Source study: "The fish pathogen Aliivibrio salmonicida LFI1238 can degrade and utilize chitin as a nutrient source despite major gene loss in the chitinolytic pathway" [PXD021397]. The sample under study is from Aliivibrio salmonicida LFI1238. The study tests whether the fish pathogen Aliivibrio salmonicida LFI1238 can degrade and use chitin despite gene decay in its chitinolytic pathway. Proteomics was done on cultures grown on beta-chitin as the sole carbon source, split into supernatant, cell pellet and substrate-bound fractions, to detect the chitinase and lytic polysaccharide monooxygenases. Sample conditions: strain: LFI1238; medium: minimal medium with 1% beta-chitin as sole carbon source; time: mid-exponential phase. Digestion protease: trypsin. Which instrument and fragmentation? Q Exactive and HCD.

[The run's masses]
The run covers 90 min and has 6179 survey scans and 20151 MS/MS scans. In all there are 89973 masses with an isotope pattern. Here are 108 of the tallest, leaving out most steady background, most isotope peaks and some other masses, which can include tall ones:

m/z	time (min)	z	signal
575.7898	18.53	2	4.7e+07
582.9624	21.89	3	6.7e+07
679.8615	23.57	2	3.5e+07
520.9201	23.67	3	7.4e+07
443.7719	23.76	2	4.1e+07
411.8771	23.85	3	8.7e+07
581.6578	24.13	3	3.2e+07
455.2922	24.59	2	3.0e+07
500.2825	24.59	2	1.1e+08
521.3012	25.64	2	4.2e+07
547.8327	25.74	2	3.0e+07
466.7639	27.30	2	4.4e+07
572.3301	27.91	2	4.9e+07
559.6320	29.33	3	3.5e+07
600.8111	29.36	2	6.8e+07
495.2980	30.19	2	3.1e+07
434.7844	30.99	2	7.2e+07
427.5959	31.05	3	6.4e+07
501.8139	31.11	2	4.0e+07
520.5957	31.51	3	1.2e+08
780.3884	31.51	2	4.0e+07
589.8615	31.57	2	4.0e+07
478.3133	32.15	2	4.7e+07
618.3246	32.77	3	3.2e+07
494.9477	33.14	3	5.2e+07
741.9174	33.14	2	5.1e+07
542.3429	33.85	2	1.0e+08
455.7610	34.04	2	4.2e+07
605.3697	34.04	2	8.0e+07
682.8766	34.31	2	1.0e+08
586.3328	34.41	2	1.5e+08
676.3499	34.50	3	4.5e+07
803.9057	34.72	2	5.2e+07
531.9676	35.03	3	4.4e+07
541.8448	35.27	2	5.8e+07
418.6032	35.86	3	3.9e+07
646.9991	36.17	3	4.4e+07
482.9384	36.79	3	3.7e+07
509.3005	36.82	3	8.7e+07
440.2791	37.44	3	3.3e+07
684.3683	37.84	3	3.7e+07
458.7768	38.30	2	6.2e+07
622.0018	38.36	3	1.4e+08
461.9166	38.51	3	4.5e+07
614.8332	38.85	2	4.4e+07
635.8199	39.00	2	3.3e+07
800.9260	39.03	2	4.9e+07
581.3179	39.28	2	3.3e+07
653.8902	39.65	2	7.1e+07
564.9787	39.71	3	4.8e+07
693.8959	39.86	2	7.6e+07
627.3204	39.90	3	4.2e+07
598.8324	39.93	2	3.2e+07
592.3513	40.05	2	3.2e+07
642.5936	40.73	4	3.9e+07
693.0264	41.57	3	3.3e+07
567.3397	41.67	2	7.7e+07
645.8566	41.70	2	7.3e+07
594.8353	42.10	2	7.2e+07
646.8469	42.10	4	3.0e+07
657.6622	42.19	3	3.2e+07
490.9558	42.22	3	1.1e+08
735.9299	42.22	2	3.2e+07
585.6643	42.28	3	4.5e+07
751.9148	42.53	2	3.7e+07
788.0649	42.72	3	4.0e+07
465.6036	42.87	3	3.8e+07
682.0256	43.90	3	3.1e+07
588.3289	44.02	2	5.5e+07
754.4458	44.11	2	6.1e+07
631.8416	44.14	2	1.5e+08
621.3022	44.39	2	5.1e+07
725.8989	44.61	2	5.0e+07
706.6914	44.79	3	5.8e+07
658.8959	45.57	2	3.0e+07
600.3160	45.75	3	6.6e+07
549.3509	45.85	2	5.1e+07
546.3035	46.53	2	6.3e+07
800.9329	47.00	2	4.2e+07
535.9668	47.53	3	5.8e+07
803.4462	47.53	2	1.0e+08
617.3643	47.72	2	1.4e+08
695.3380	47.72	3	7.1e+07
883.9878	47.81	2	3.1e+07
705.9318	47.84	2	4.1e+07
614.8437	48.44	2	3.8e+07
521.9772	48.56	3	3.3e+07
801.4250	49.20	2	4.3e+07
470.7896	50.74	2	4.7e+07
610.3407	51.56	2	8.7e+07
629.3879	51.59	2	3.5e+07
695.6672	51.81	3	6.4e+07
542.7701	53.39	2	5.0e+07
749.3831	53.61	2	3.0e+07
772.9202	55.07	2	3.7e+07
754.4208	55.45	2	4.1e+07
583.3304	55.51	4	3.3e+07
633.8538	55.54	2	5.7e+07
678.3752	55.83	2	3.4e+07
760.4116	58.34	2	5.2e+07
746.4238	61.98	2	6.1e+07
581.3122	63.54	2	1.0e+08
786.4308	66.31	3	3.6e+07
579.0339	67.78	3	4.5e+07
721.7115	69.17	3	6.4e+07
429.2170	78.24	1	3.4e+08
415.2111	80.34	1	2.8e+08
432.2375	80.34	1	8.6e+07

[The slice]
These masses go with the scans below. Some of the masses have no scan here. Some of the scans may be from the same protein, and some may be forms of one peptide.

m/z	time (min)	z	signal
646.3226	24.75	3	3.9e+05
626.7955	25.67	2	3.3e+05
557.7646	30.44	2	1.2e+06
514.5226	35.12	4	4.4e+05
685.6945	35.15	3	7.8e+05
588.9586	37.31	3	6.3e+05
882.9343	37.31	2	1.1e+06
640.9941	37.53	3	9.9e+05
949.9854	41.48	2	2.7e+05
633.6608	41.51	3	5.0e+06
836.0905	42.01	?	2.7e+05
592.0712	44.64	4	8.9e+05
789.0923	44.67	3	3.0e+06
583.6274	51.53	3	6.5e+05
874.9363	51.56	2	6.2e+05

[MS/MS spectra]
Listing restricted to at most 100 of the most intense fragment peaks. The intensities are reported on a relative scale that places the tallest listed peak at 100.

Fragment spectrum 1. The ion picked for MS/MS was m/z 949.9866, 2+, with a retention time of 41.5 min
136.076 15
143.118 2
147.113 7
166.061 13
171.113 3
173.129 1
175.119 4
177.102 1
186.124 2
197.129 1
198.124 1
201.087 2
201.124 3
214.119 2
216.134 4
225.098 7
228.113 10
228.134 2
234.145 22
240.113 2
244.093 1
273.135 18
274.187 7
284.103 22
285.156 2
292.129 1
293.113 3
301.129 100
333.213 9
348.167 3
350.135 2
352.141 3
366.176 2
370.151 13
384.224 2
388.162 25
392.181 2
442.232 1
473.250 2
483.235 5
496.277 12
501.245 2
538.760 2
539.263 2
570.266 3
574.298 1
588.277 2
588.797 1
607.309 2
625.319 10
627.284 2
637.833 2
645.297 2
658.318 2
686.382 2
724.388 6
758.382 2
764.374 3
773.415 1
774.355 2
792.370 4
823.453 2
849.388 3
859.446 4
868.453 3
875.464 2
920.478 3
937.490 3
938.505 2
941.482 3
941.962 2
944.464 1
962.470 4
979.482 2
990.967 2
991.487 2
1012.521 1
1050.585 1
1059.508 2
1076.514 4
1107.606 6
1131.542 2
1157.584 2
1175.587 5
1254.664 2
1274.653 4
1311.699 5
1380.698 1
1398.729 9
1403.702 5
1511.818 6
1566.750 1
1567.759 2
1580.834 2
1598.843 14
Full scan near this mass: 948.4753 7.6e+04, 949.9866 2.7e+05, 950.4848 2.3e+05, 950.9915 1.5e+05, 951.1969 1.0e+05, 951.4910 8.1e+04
Match: YHSLSGFGLNVVEYVSK - 99%
Fragment annotation: y1 +K 147.113; y2 +S 234.145; y3 +V 333.213; y4 +Y 496.277; y5 +E 625.319; y6 +V 724.388; y7 +V 823.453; y8 +N 937.490; y9 +L 1050.585; y10 +G 1107.606; y11 +F 1254.664; y12 +G 1311.699; y13 +S 1398.729; y14 +L 1511.818; y15 +S 1598.843; y16^2 +H 868.453; b2 +YH 301.129; b3 +S 388.162; b4 +L 501.245; b5 +S 588.277; b6 +G 645.297; b7 +F 792.370; b8 +G 849.388; b9 +L 962.470; b10 +N 1076.514; b10^2 538.760; b11 +V 1175.587; b12 +V 1274.653; b12^2 637.833; b13 +E 1403.702; b14 +Y 1566.750; y2-H2O 216.134; y5-H2O 607.309; y8-NH3 920.478; y15-H2O 1580.834; y16-H2O^2 859.446; b3-H2O 370.151; b4-H2O 483.235; b5-H2O 570.266; b6-H2O 627.284; b7-H2O 774.355; b9-H2O 944.464; b11-H2O 1157.584; a2 273.135; a4 473.250; a7 764.374; precursor-NH3^2 941.482; int. GL-CO 143.118; int. GL 171.113; int. SL-CO 173.129; int. NV-CO 186.124; int. SL 201.124; int. NV 214.119; int. HS 225.098; int. LN 228.134; int. GLN 285.156; int. SGF 292.129; int. EY 293.113; int. GLNV 384.224; int. VEY 392.181; int. NVVE 442.232; immonium Y 136.076; b10^2 M+1 539.263; b14 M+1 1567.759

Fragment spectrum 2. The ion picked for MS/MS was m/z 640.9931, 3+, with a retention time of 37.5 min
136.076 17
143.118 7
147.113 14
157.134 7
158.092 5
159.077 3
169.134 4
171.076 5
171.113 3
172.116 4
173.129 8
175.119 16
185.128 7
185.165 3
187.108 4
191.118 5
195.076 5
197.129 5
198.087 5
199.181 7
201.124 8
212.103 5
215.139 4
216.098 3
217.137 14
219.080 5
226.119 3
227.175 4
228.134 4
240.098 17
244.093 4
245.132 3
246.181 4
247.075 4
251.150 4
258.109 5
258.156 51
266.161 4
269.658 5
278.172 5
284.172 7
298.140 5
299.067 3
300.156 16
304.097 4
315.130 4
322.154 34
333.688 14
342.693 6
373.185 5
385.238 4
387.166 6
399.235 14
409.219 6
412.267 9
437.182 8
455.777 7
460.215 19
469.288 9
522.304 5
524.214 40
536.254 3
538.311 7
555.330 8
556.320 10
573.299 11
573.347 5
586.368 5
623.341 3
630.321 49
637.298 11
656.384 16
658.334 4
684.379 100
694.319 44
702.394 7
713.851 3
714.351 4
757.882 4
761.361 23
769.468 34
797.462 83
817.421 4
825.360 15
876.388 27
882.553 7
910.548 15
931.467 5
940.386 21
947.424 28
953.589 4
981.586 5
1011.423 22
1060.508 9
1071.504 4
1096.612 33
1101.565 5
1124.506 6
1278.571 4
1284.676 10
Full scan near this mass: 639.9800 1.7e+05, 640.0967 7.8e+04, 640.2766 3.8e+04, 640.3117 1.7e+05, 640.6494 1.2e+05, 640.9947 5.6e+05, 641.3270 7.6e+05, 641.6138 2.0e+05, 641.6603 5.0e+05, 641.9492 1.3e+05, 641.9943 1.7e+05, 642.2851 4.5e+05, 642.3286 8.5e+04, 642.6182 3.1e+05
Match: RVGVGSQILADMGISDM(ox)R - 99%
Fragment annotation: y1 +R 175.119; y2 +M(ox) 322.154; y3 +D 437.182; y4 +S 524.214; y5 +I 637.298; y6 +G 694.319; y7 +M 825.360; y8 +D 940.386; y9 +A 1011.423; y10 +L 1124.506; b4 412.267; b5 +G 469.288; b6 +S 556.320; b7 +Q 684.379; b7^2 342.693; b8 +I 797.462; b8^2 399.235; b9 +L 910.548; b9^2 455.777; b10 +A 981.586; b11 +D 1096.612; b13 +MG 1284.676; y1-NH3 158.092; y2-CH4SO 258.156; y3-CH4SO 373.185; y4-CH4SO 460.215; y5-CH4SO 573.299; y6-CH4SO 630.321; y7-CH4SO 761.361; y8-CH4SO 876.388; y9-CH4SO 947.424; y10-CH4SO 1060.508; b6-H2O 538.311; b6-H2O^2 269.658; b7-H2O^2 333.688; a7 656.384; a8 769.468; a9 882.553; a10 953.589; int. GI-CO 143.118; int. LA-CO 157.134; int. GI 171.113; int. IS-CO 173.129; int. LA 185.128; int. SQ-H2O 198.087; int. IL-CO 199.181; int. IS 201.124; int. SQ 216.098; int. DM-CO 219.080; int. IL 227.175; int. DM 247.075; int. LAD 300.156; int. DMG 304.097

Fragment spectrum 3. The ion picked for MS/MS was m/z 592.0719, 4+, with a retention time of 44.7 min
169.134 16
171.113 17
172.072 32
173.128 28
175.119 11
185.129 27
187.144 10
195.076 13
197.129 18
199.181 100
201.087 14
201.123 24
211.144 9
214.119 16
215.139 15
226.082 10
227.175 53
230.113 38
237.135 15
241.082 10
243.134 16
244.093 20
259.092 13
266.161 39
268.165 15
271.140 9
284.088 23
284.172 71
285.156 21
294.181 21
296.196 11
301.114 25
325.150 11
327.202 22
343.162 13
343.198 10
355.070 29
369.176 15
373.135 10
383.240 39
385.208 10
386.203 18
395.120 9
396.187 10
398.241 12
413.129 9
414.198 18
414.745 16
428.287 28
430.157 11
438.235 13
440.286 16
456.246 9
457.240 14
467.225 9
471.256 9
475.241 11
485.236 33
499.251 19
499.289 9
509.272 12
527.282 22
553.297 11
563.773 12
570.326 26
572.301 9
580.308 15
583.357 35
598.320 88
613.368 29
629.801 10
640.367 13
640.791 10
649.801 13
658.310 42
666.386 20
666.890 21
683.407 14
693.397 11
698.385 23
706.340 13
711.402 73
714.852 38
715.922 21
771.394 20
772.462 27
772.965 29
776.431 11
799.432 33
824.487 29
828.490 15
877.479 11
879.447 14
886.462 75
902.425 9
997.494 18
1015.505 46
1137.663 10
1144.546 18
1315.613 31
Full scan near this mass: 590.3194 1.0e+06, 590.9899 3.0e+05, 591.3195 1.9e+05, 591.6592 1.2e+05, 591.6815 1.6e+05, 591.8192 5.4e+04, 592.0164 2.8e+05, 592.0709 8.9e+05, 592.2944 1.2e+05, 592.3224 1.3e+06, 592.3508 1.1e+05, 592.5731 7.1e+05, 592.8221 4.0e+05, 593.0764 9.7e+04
Match: IAAEGGVLIILGNEESTDSIVHK - 99%
Fragment annotation: y2 +HK 284.172; y3 +V 383.240; y5 +SI 583.357; y6 +D 698.385; y7 +T 799.432; y8 +S 886.462; y9 +E 1015.505; y10 +E 1144.546; y11^2 +N 629.801; y12 +G 1315.613; y12^2 658.310; y13^2 +L 714.852; y14^2 +I 771.394; b2 +IA 185.129; b4 +AE 385.208; b6 +GG 499.251; b7 +V 598.320; b8 +L 711.402; b9 +I 824.487; y2-H2O 266.161; y9-H2O 997.494; y10-H2O^2 563.773; y12-NH3^2 649.801; y13-NH3^2 706.340; b7-H2O 580.308; b8-H2O 693.397; a6 471.256; a7 570.326; a8 683.407; int. GGV 214.119; int. EGG-H2O 226.082; int. EGG 244.093; int. LGN 285.156; int. GNE 301.114; int. GGVL 327.202; int. EGGV 343.162; int. NEE 373.135; int. ILGN 398.241; int. LGNE 414.198; int. GNEE 430.157

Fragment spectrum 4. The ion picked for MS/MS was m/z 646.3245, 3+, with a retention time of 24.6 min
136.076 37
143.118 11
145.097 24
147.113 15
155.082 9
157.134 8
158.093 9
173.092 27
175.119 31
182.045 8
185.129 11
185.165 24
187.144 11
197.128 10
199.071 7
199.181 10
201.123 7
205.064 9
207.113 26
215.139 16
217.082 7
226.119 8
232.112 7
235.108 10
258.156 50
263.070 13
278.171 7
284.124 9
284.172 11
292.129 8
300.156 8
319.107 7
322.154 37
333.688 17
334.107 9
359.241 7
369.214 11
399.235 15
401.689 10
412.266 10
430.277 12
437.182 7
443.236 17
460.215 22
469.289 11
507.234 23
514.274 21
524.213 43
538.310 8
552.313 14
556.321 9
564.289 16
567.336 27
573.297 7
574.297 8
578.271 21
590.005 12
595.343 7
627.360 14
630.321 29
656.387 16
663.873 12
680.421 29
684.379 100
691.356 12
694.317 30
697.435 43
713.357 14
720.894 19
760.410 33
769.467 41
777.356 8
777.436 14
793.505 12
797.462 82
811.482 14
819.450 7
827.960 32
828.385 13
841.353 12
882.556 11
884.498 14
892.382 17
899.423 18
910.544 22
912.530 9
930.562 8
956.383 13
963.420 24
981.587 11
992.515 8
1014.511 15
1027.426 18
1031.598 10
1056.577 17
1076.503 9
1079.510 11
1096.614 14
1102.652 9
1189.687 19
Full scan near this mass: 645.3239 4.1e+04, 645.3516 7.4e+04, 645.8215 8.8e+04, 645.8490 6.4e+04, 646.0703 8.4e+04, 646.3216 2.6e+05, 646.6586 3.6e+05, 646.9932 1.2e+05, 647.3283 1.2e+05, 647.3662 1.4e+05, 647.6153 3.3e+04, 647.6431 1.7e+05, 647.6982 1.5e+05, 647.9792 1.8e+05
Relative to scan 2, the neutral mass is about 15.99 Da heavier. Recurring here: that scan's b9, b10, b11, y1, y2, y3, y4 and y6. Shifted by that mass: scan 2's y7 to 841.353, y8 to 956.383, y9 to 1027.426.
Match: RVGVGSQILADM(ox)GISDM(ox)R - 99%
Fragment annotation: y1 +R 175.119; y2 +M(ox) 322.154; y3 +D 437.182; y4 +S 524.213; y6 +GI 694.317; y7 +M(ox) 841.353; y8 +D 956.383; y9 +A 1027.426; b4 412.266; b5 +G 469.289; b6 +S 556.321; b7 +Q 684.379; b8 +I 797.462; b8^2 399.235; b9 +L 910.544; b10 +A 981.587; b11 +D 1096.614; y1-NH3 158.093; y2-CH4SO 258.156; y4-CH4SO 460.215; y5-CH4SO 573.297; y6-CH4SO 630.321; y7-CH4SO 777.356; y8-CH4SO 892.382; y9-CH4SO 963.420; y10-CH4SO 1076.503; b6-H2O 538.310; b7-H2O^2 333.688; a7 656.387; a8 769.467; a9 882.556; int. LAD 300.156; int. ADM(ox) 334.107

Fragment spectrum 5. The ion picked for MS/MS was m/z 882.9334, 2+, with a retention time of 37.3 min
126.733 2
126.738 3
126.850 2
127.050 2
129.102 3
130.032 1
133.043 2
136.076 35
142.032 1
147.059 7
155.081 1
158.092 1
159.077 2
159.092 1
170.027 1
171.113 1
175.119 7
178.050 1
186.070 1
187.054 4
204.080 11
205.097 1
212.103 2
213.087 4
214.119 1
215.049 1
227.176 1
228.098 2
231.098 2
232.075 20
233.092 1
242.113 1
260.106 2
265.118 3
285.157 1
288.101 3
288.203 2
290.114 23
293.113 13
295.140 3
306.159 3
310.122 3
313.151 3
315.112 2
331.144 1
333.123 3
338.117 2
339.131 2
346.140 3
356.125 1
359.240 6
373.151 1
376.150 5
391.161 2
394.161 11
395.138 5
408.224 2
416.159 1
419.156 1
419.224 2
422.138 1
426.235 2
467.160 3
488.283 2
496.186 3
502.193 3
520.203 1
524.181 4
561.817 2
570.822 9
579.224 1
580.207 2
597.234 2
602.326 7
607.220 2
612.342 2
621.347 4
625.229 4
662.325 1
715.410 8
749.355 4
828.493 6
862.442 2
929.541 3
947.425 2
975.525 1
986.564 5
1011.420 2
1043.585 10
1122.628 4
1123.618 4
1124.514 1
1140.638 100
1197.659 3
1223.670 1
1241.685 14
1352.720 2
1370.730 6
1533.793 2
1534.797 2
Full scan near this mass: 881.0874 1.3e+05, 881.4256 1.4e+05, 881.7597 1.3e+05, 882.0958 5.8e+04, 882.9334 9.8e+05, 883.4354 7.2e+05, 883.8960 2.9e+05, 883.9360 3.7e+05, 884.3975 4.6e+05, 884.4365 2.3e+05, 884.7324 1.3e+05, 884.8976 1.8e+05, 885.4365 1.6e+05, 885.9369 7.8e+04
Compared with scan 2, this peptide measures about 156.11 Da lighter. The peaks in common include that scan's y1, y9 and y10.
Match: VGVGSQILADM(ox)GISDMR - 85%; alternatively anything else - 15%
Fragment annotation: y1 +R 175.119; y2 +M 306.159; y9 1011.420; y10 +L 1124.514; y1-NH3 158.092; y9-CH4SO 947.425; a2 129.102

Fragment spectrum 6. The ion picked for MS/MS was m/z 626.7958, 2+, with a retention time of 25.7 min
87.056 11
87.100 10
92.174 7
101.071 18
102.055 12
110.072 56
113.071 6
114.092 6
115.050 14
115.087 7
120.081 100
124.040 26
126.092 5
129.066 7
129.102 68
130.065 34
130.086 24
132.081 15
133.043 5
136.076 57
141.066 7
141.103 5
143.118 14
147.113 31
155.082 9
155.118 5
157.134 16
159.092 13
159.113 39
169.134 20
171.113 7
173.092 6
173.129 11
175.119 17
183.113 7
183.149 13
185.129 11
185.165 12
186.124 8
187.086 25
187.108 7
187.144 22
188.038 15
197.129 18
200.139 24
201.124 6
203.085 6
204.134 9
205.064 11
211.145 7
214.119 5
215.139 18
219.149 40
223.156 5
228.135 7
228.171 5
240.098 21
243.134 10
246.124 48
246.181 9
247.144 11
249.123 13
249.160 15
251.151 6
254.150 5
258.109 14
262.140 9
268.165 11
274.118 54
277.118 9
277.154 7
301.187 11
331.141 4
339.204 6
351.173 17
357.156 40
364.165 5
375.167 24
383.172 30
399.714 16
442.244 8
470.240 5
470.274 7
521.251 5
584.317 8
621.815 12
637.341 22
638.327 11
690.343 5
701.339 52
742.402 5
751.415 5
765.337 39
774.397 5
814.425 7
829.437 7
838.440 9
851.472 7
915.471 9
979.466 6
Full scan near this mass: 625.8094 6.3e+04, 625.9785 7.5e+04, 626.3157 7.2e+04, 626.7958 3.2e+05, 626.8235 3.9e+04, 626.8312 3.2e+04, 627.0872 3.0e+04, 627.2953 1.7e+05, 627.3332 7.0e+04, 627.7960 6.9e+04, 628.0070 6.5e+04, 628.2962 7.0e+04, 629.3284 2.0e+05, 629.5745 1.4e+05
Match: SWTLPM(ox)AM(ox)QR - 99%
Fragment annotation: y1 +R 175.119; y4 +AM(ox)Q 521.251; y6 +PM(ox) 765.337; y6^2 383.172; y8 +TL 979.466; b2 +SW 274.118; b3 +T 375.167; y6-CH4SO 701.339; y6-CH4SO^2 351.173; y7-CH4SO 814.425; y8-CH4SO 915.471; b3-H2O 357.156; b4-H2O 470.240; a2 246.124; immonium Q 101.071; immonium W 159.092

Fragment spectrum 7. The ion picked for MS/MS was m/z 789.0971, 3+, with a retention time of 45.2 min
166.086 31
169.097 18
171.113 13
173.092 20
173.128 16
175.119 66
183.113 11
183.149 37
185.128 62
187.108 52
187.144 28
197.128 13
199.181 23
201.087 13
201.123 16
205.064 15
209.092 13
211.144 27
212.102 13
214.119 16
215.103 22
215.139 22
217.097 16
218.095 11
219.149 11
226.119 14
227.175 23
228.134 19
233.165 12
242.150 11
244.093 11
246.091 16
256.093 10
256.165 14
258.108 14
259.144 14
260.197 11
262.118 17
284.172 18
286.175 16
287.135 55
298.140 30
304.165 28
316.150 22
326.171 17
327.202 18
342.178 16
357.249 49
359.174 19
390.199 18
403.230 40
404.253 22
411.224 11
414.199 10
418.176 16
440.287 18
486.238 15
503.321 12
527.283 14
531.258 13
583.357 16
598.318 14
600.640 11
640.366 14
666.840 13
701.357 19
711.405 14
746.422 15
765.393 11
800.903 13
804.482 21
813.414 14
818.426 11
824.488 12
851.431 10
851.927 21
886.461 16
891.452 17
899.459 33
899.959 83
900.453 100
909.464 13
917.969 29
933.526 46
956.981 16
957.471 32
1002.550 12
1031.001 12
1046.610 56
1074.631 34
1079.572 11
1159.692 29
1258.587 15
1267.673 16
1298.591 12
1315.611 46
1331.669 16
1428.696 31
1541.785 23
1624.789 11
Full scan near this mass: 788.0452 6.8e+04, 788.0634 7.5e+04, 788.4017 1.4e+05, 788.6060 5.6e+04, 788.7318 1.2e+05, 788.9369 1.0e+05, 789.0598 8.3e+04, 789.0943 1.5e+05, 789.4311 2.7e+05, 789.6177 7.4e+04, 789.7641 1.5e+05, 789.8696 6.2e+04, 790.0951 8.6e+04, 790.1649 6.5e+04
The same neutral mass as scan 3, in a different charge state. Shared peaks include scan 3's b2, b7, b8, b9, y2, y5, y8 and y12.
Match: IAAEGGVLIILGNEESTDSIVHK - 90%
Fragment annotation: y2 +HK 284.172; y5 +SIV 583.357; y8 +STD 886.461; y11 +NEE 1258.587; y12 +G 1315.611; y13 +L 1428.696; y14 +I 1541.785; b2 +IA 185.128; b3 +A 256.165; b7 598.318; b8 +L 711.405; b9 +I 824.488; y12-NH3 1298.591

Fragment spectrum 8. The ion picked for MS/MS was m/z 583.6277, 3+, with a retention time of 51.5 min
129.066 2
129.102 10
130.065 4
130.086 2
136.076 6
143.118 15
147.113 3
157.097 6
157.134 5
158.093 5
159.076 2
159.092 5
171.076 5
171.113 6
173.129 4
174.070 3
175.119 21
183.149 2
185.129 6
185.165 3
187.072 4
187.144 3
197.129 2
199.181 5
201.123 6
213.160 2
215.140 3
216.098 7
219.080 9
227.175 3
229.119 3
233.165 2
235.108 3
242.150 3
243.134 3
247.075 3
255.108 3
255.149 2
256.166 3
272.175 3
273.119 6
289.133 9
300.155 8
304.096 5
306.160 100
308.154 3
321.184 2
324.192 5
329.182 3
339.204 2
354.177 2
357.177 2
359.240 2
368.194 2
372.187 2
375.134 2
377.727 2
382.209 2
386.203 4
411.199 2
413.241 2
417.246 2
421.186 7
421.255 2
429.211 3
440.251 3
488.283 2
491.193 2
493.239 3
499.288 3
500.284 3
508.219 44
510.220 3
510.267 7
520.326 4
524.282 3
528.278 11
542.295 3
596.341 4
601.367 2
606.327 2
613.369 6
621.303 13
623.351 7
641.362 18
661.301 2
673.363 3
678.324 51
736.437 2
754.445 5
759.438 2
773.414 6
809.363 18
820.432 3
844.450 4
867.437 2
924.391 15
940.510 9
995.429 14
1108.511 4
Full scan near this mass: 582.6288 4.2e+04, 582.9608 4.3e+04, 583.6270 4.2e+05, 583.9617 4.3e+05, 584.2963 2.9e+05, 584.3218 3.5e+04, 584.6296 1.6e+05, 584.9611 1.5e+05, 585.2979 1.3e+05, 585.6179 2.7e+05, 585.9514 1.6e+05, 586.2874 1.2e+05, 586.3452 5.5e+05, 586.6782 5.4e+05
Against scan 5, the neutral mass is about 15.99 Da lighter. The peaks in common include that scan's y1 and y2. Shifted by that mass: scan 5's y9 to 995.429, y10 to 1108.511.
Match: VGVGSQILADMGISDMR - 99%
Fragment annotation: y1 +R 175.119; y2 +M 306.160; y3 +D 421.186; y4 +S 508.219; y5 +I 621.303; y6 +G 678.324; y7 +M 809.363; y8 +D 924.391; y9 +A 995.429; y10 +L 1108.511; b2 +VG 157.097; b3 +V 256.166; b6 +GSQ 528.278; b7 +I 641.362; b8 +L 754.445; b10 +AD 940.510; y1-NH3 158.093; y2-NH3 289.133; y4-NH3 491.193; y6-NH3 661.301; b5-H2O 382.209; b6-H2O 510.267; b7-H2O 623.351; b8-H2O 736.437; a2 129.102; a6 500.284; a7 613.369; int. GI-CO 143.118; int. LA-CO 157.134; int. AD-CO 159.076; int. GI 171.113; int. IS-CO 173.129; int. LA 185.129; int. AD 187.072; int. IL-CO 199.181; int. IS 201.123; int. SQ 216.098; int. DM-CO 219.080; int. IL 227.175; int. QI 242.150; int. DM 247.075; int. GSQ-H2O 255.108; int. GSQ 273.119; int. LAD 300.155; int. DMG 304.096; int. SQI 329.182; int. VGSQ 372.187; int. ADMG 375.134; int. GSQI 386.203; int. ILAD 413.241

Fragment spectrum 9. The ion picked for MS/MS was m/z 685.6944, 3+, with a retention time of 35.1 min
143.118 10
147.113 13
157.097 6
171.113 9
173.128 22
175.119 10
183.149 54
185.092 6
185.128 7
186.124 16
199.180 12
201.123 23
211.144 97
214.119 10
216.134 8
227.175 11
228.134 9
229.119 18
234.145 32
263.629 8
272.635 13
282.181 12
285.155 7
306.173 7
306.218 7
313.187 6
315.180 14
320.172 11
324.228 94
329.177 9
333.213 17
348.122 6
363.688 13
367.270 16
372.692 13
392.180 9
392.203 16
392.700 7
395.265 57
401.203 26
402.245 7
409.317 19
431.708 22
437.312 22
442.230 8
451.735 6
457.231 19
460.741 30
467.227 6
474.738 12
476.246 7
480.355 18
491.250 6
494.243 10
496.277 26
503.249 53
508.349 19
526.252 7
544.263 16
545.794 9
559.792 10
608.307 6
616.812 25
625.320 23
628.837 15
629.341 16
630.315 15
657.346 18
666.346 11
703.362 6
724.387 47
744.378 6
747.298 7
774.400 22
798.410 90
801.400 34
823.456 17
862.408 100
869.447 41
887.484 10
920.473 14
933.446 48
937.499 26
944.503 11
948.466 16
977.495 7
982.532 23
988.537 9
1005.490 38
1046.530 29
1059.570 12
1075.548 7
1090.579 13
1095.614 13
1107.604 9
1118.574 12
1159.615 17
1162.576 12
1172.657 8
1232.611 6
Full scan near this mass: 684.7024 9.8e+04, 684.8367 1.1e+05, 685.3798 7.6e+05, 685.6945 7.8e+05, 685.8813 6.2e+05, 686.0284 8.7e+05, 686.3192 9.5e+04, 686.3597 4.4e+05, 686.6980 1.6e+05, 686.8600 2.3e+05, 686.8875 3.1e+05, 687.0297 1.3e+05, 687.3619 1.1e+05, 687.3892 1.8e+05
Compared with scan 1, this peptide measures about 156.10 Da heavier. The peaks in common include that scan's y2, y3, y4, y5, y6, y7, y8 and y10. Moved by the same mass: that scan's b2 to 457.231 (b3 here), b3 to 544.263 (b4 here), b4 to 657.346 (b5 here), b5 to 744.378 (b6 here), b6 to 801.400 (b7 here).
Match: RYHSLSGFGLNVVEYVSK - 99%
Fragment annotation: y1 +K 147.113; y2 +S 234.145; y3 +V 333.213; y4 +Y 496.277; y5 +E 625.320; y6 +V 724.387; y7 +V 823.456; y8 +N 937.499; y10 +GL 1107.604; b2 +RY 320.172; b3 +H 457.231; b3^2 229.119; b4 +S 544.263; b4^2 272.635; b5 +L 657.346; b5^2 329.177; b6 +S 744.378; b6^2 372.692; b7 +G 801.400; b7^2 401.203; b8 +F 948.466; b8^2 474.738; b9 +G 1005.490; b9^2 503.249; b10 +L 1118.574; b10^2 559.792; b11 +N 1232.611; b11^2 616.812; b12^2 +V 666.346; y2-H2O 216.134; y8-NH3 920.473; y8-NH3^2 460.741; y10-NH3 1090.579; y10-NH3^2 545.794; b4-H2O 526.252; b4-H2O^2 263.629; b6-H2O^2 363.688; b7-H2O^2 392.203; b9-H2O^2 494.243; a9 977.495; int. GLN 285.155; int. NVV 313.187; int. VEY 392.180; int. NVVE 442.230; int. VVEY 491.250

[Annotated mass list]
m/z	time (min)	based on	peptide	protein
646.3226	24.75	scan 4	RVGVGSQILADM(ox)GISDM(ox)R	ribBA
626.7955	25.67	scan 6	SWTLPM(ox)AM(ox)QR	ribBA
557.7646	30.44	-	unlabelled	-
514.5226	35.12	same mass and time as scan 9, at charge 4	RYHSLSGFGLNVVEYVSK	ribBA
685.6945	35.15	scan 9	RYHSLSGFGLNVVEYVSK	ribBA
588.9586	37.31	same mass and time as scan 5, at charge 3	VGVGSQILADM(ox)GISDMR	ribBA
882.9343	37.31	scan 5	VGVGSQILADM(ox)GISDMR	ribBA
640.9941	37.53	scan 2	RVGVGSQILADMGISDM(ox)R	ribBA
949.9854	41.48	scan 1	YHSLSGFGLNVVEYVSK	ribBA
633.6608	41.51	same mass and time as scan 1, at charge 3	YHSLSGFGLNVVEYVSK	ribBA
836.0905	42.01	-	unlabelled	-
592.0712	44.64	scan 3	IAAEGGVLIILGNEESTDSIVHK	ribBA
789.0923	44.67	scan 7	IAAEGGVLIILGNEESTDSIVHK	ribBA
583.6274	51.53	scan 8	VGVGSQILADMGISDMR	ribBA
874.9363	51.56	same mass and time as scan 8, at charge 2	VGVGSQILADMGISDMR	ribBA

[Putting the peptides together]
- Scans 1, 2, 3, 4, 5, 6, 7, 8 and 9: 6 peptides of 3,4-dihydroxy-2-butanone 4-phosphate synthase (ribBA, B6EI98). These scans cover residues 271-303, 327-344 and 352-369 of its 369 residues.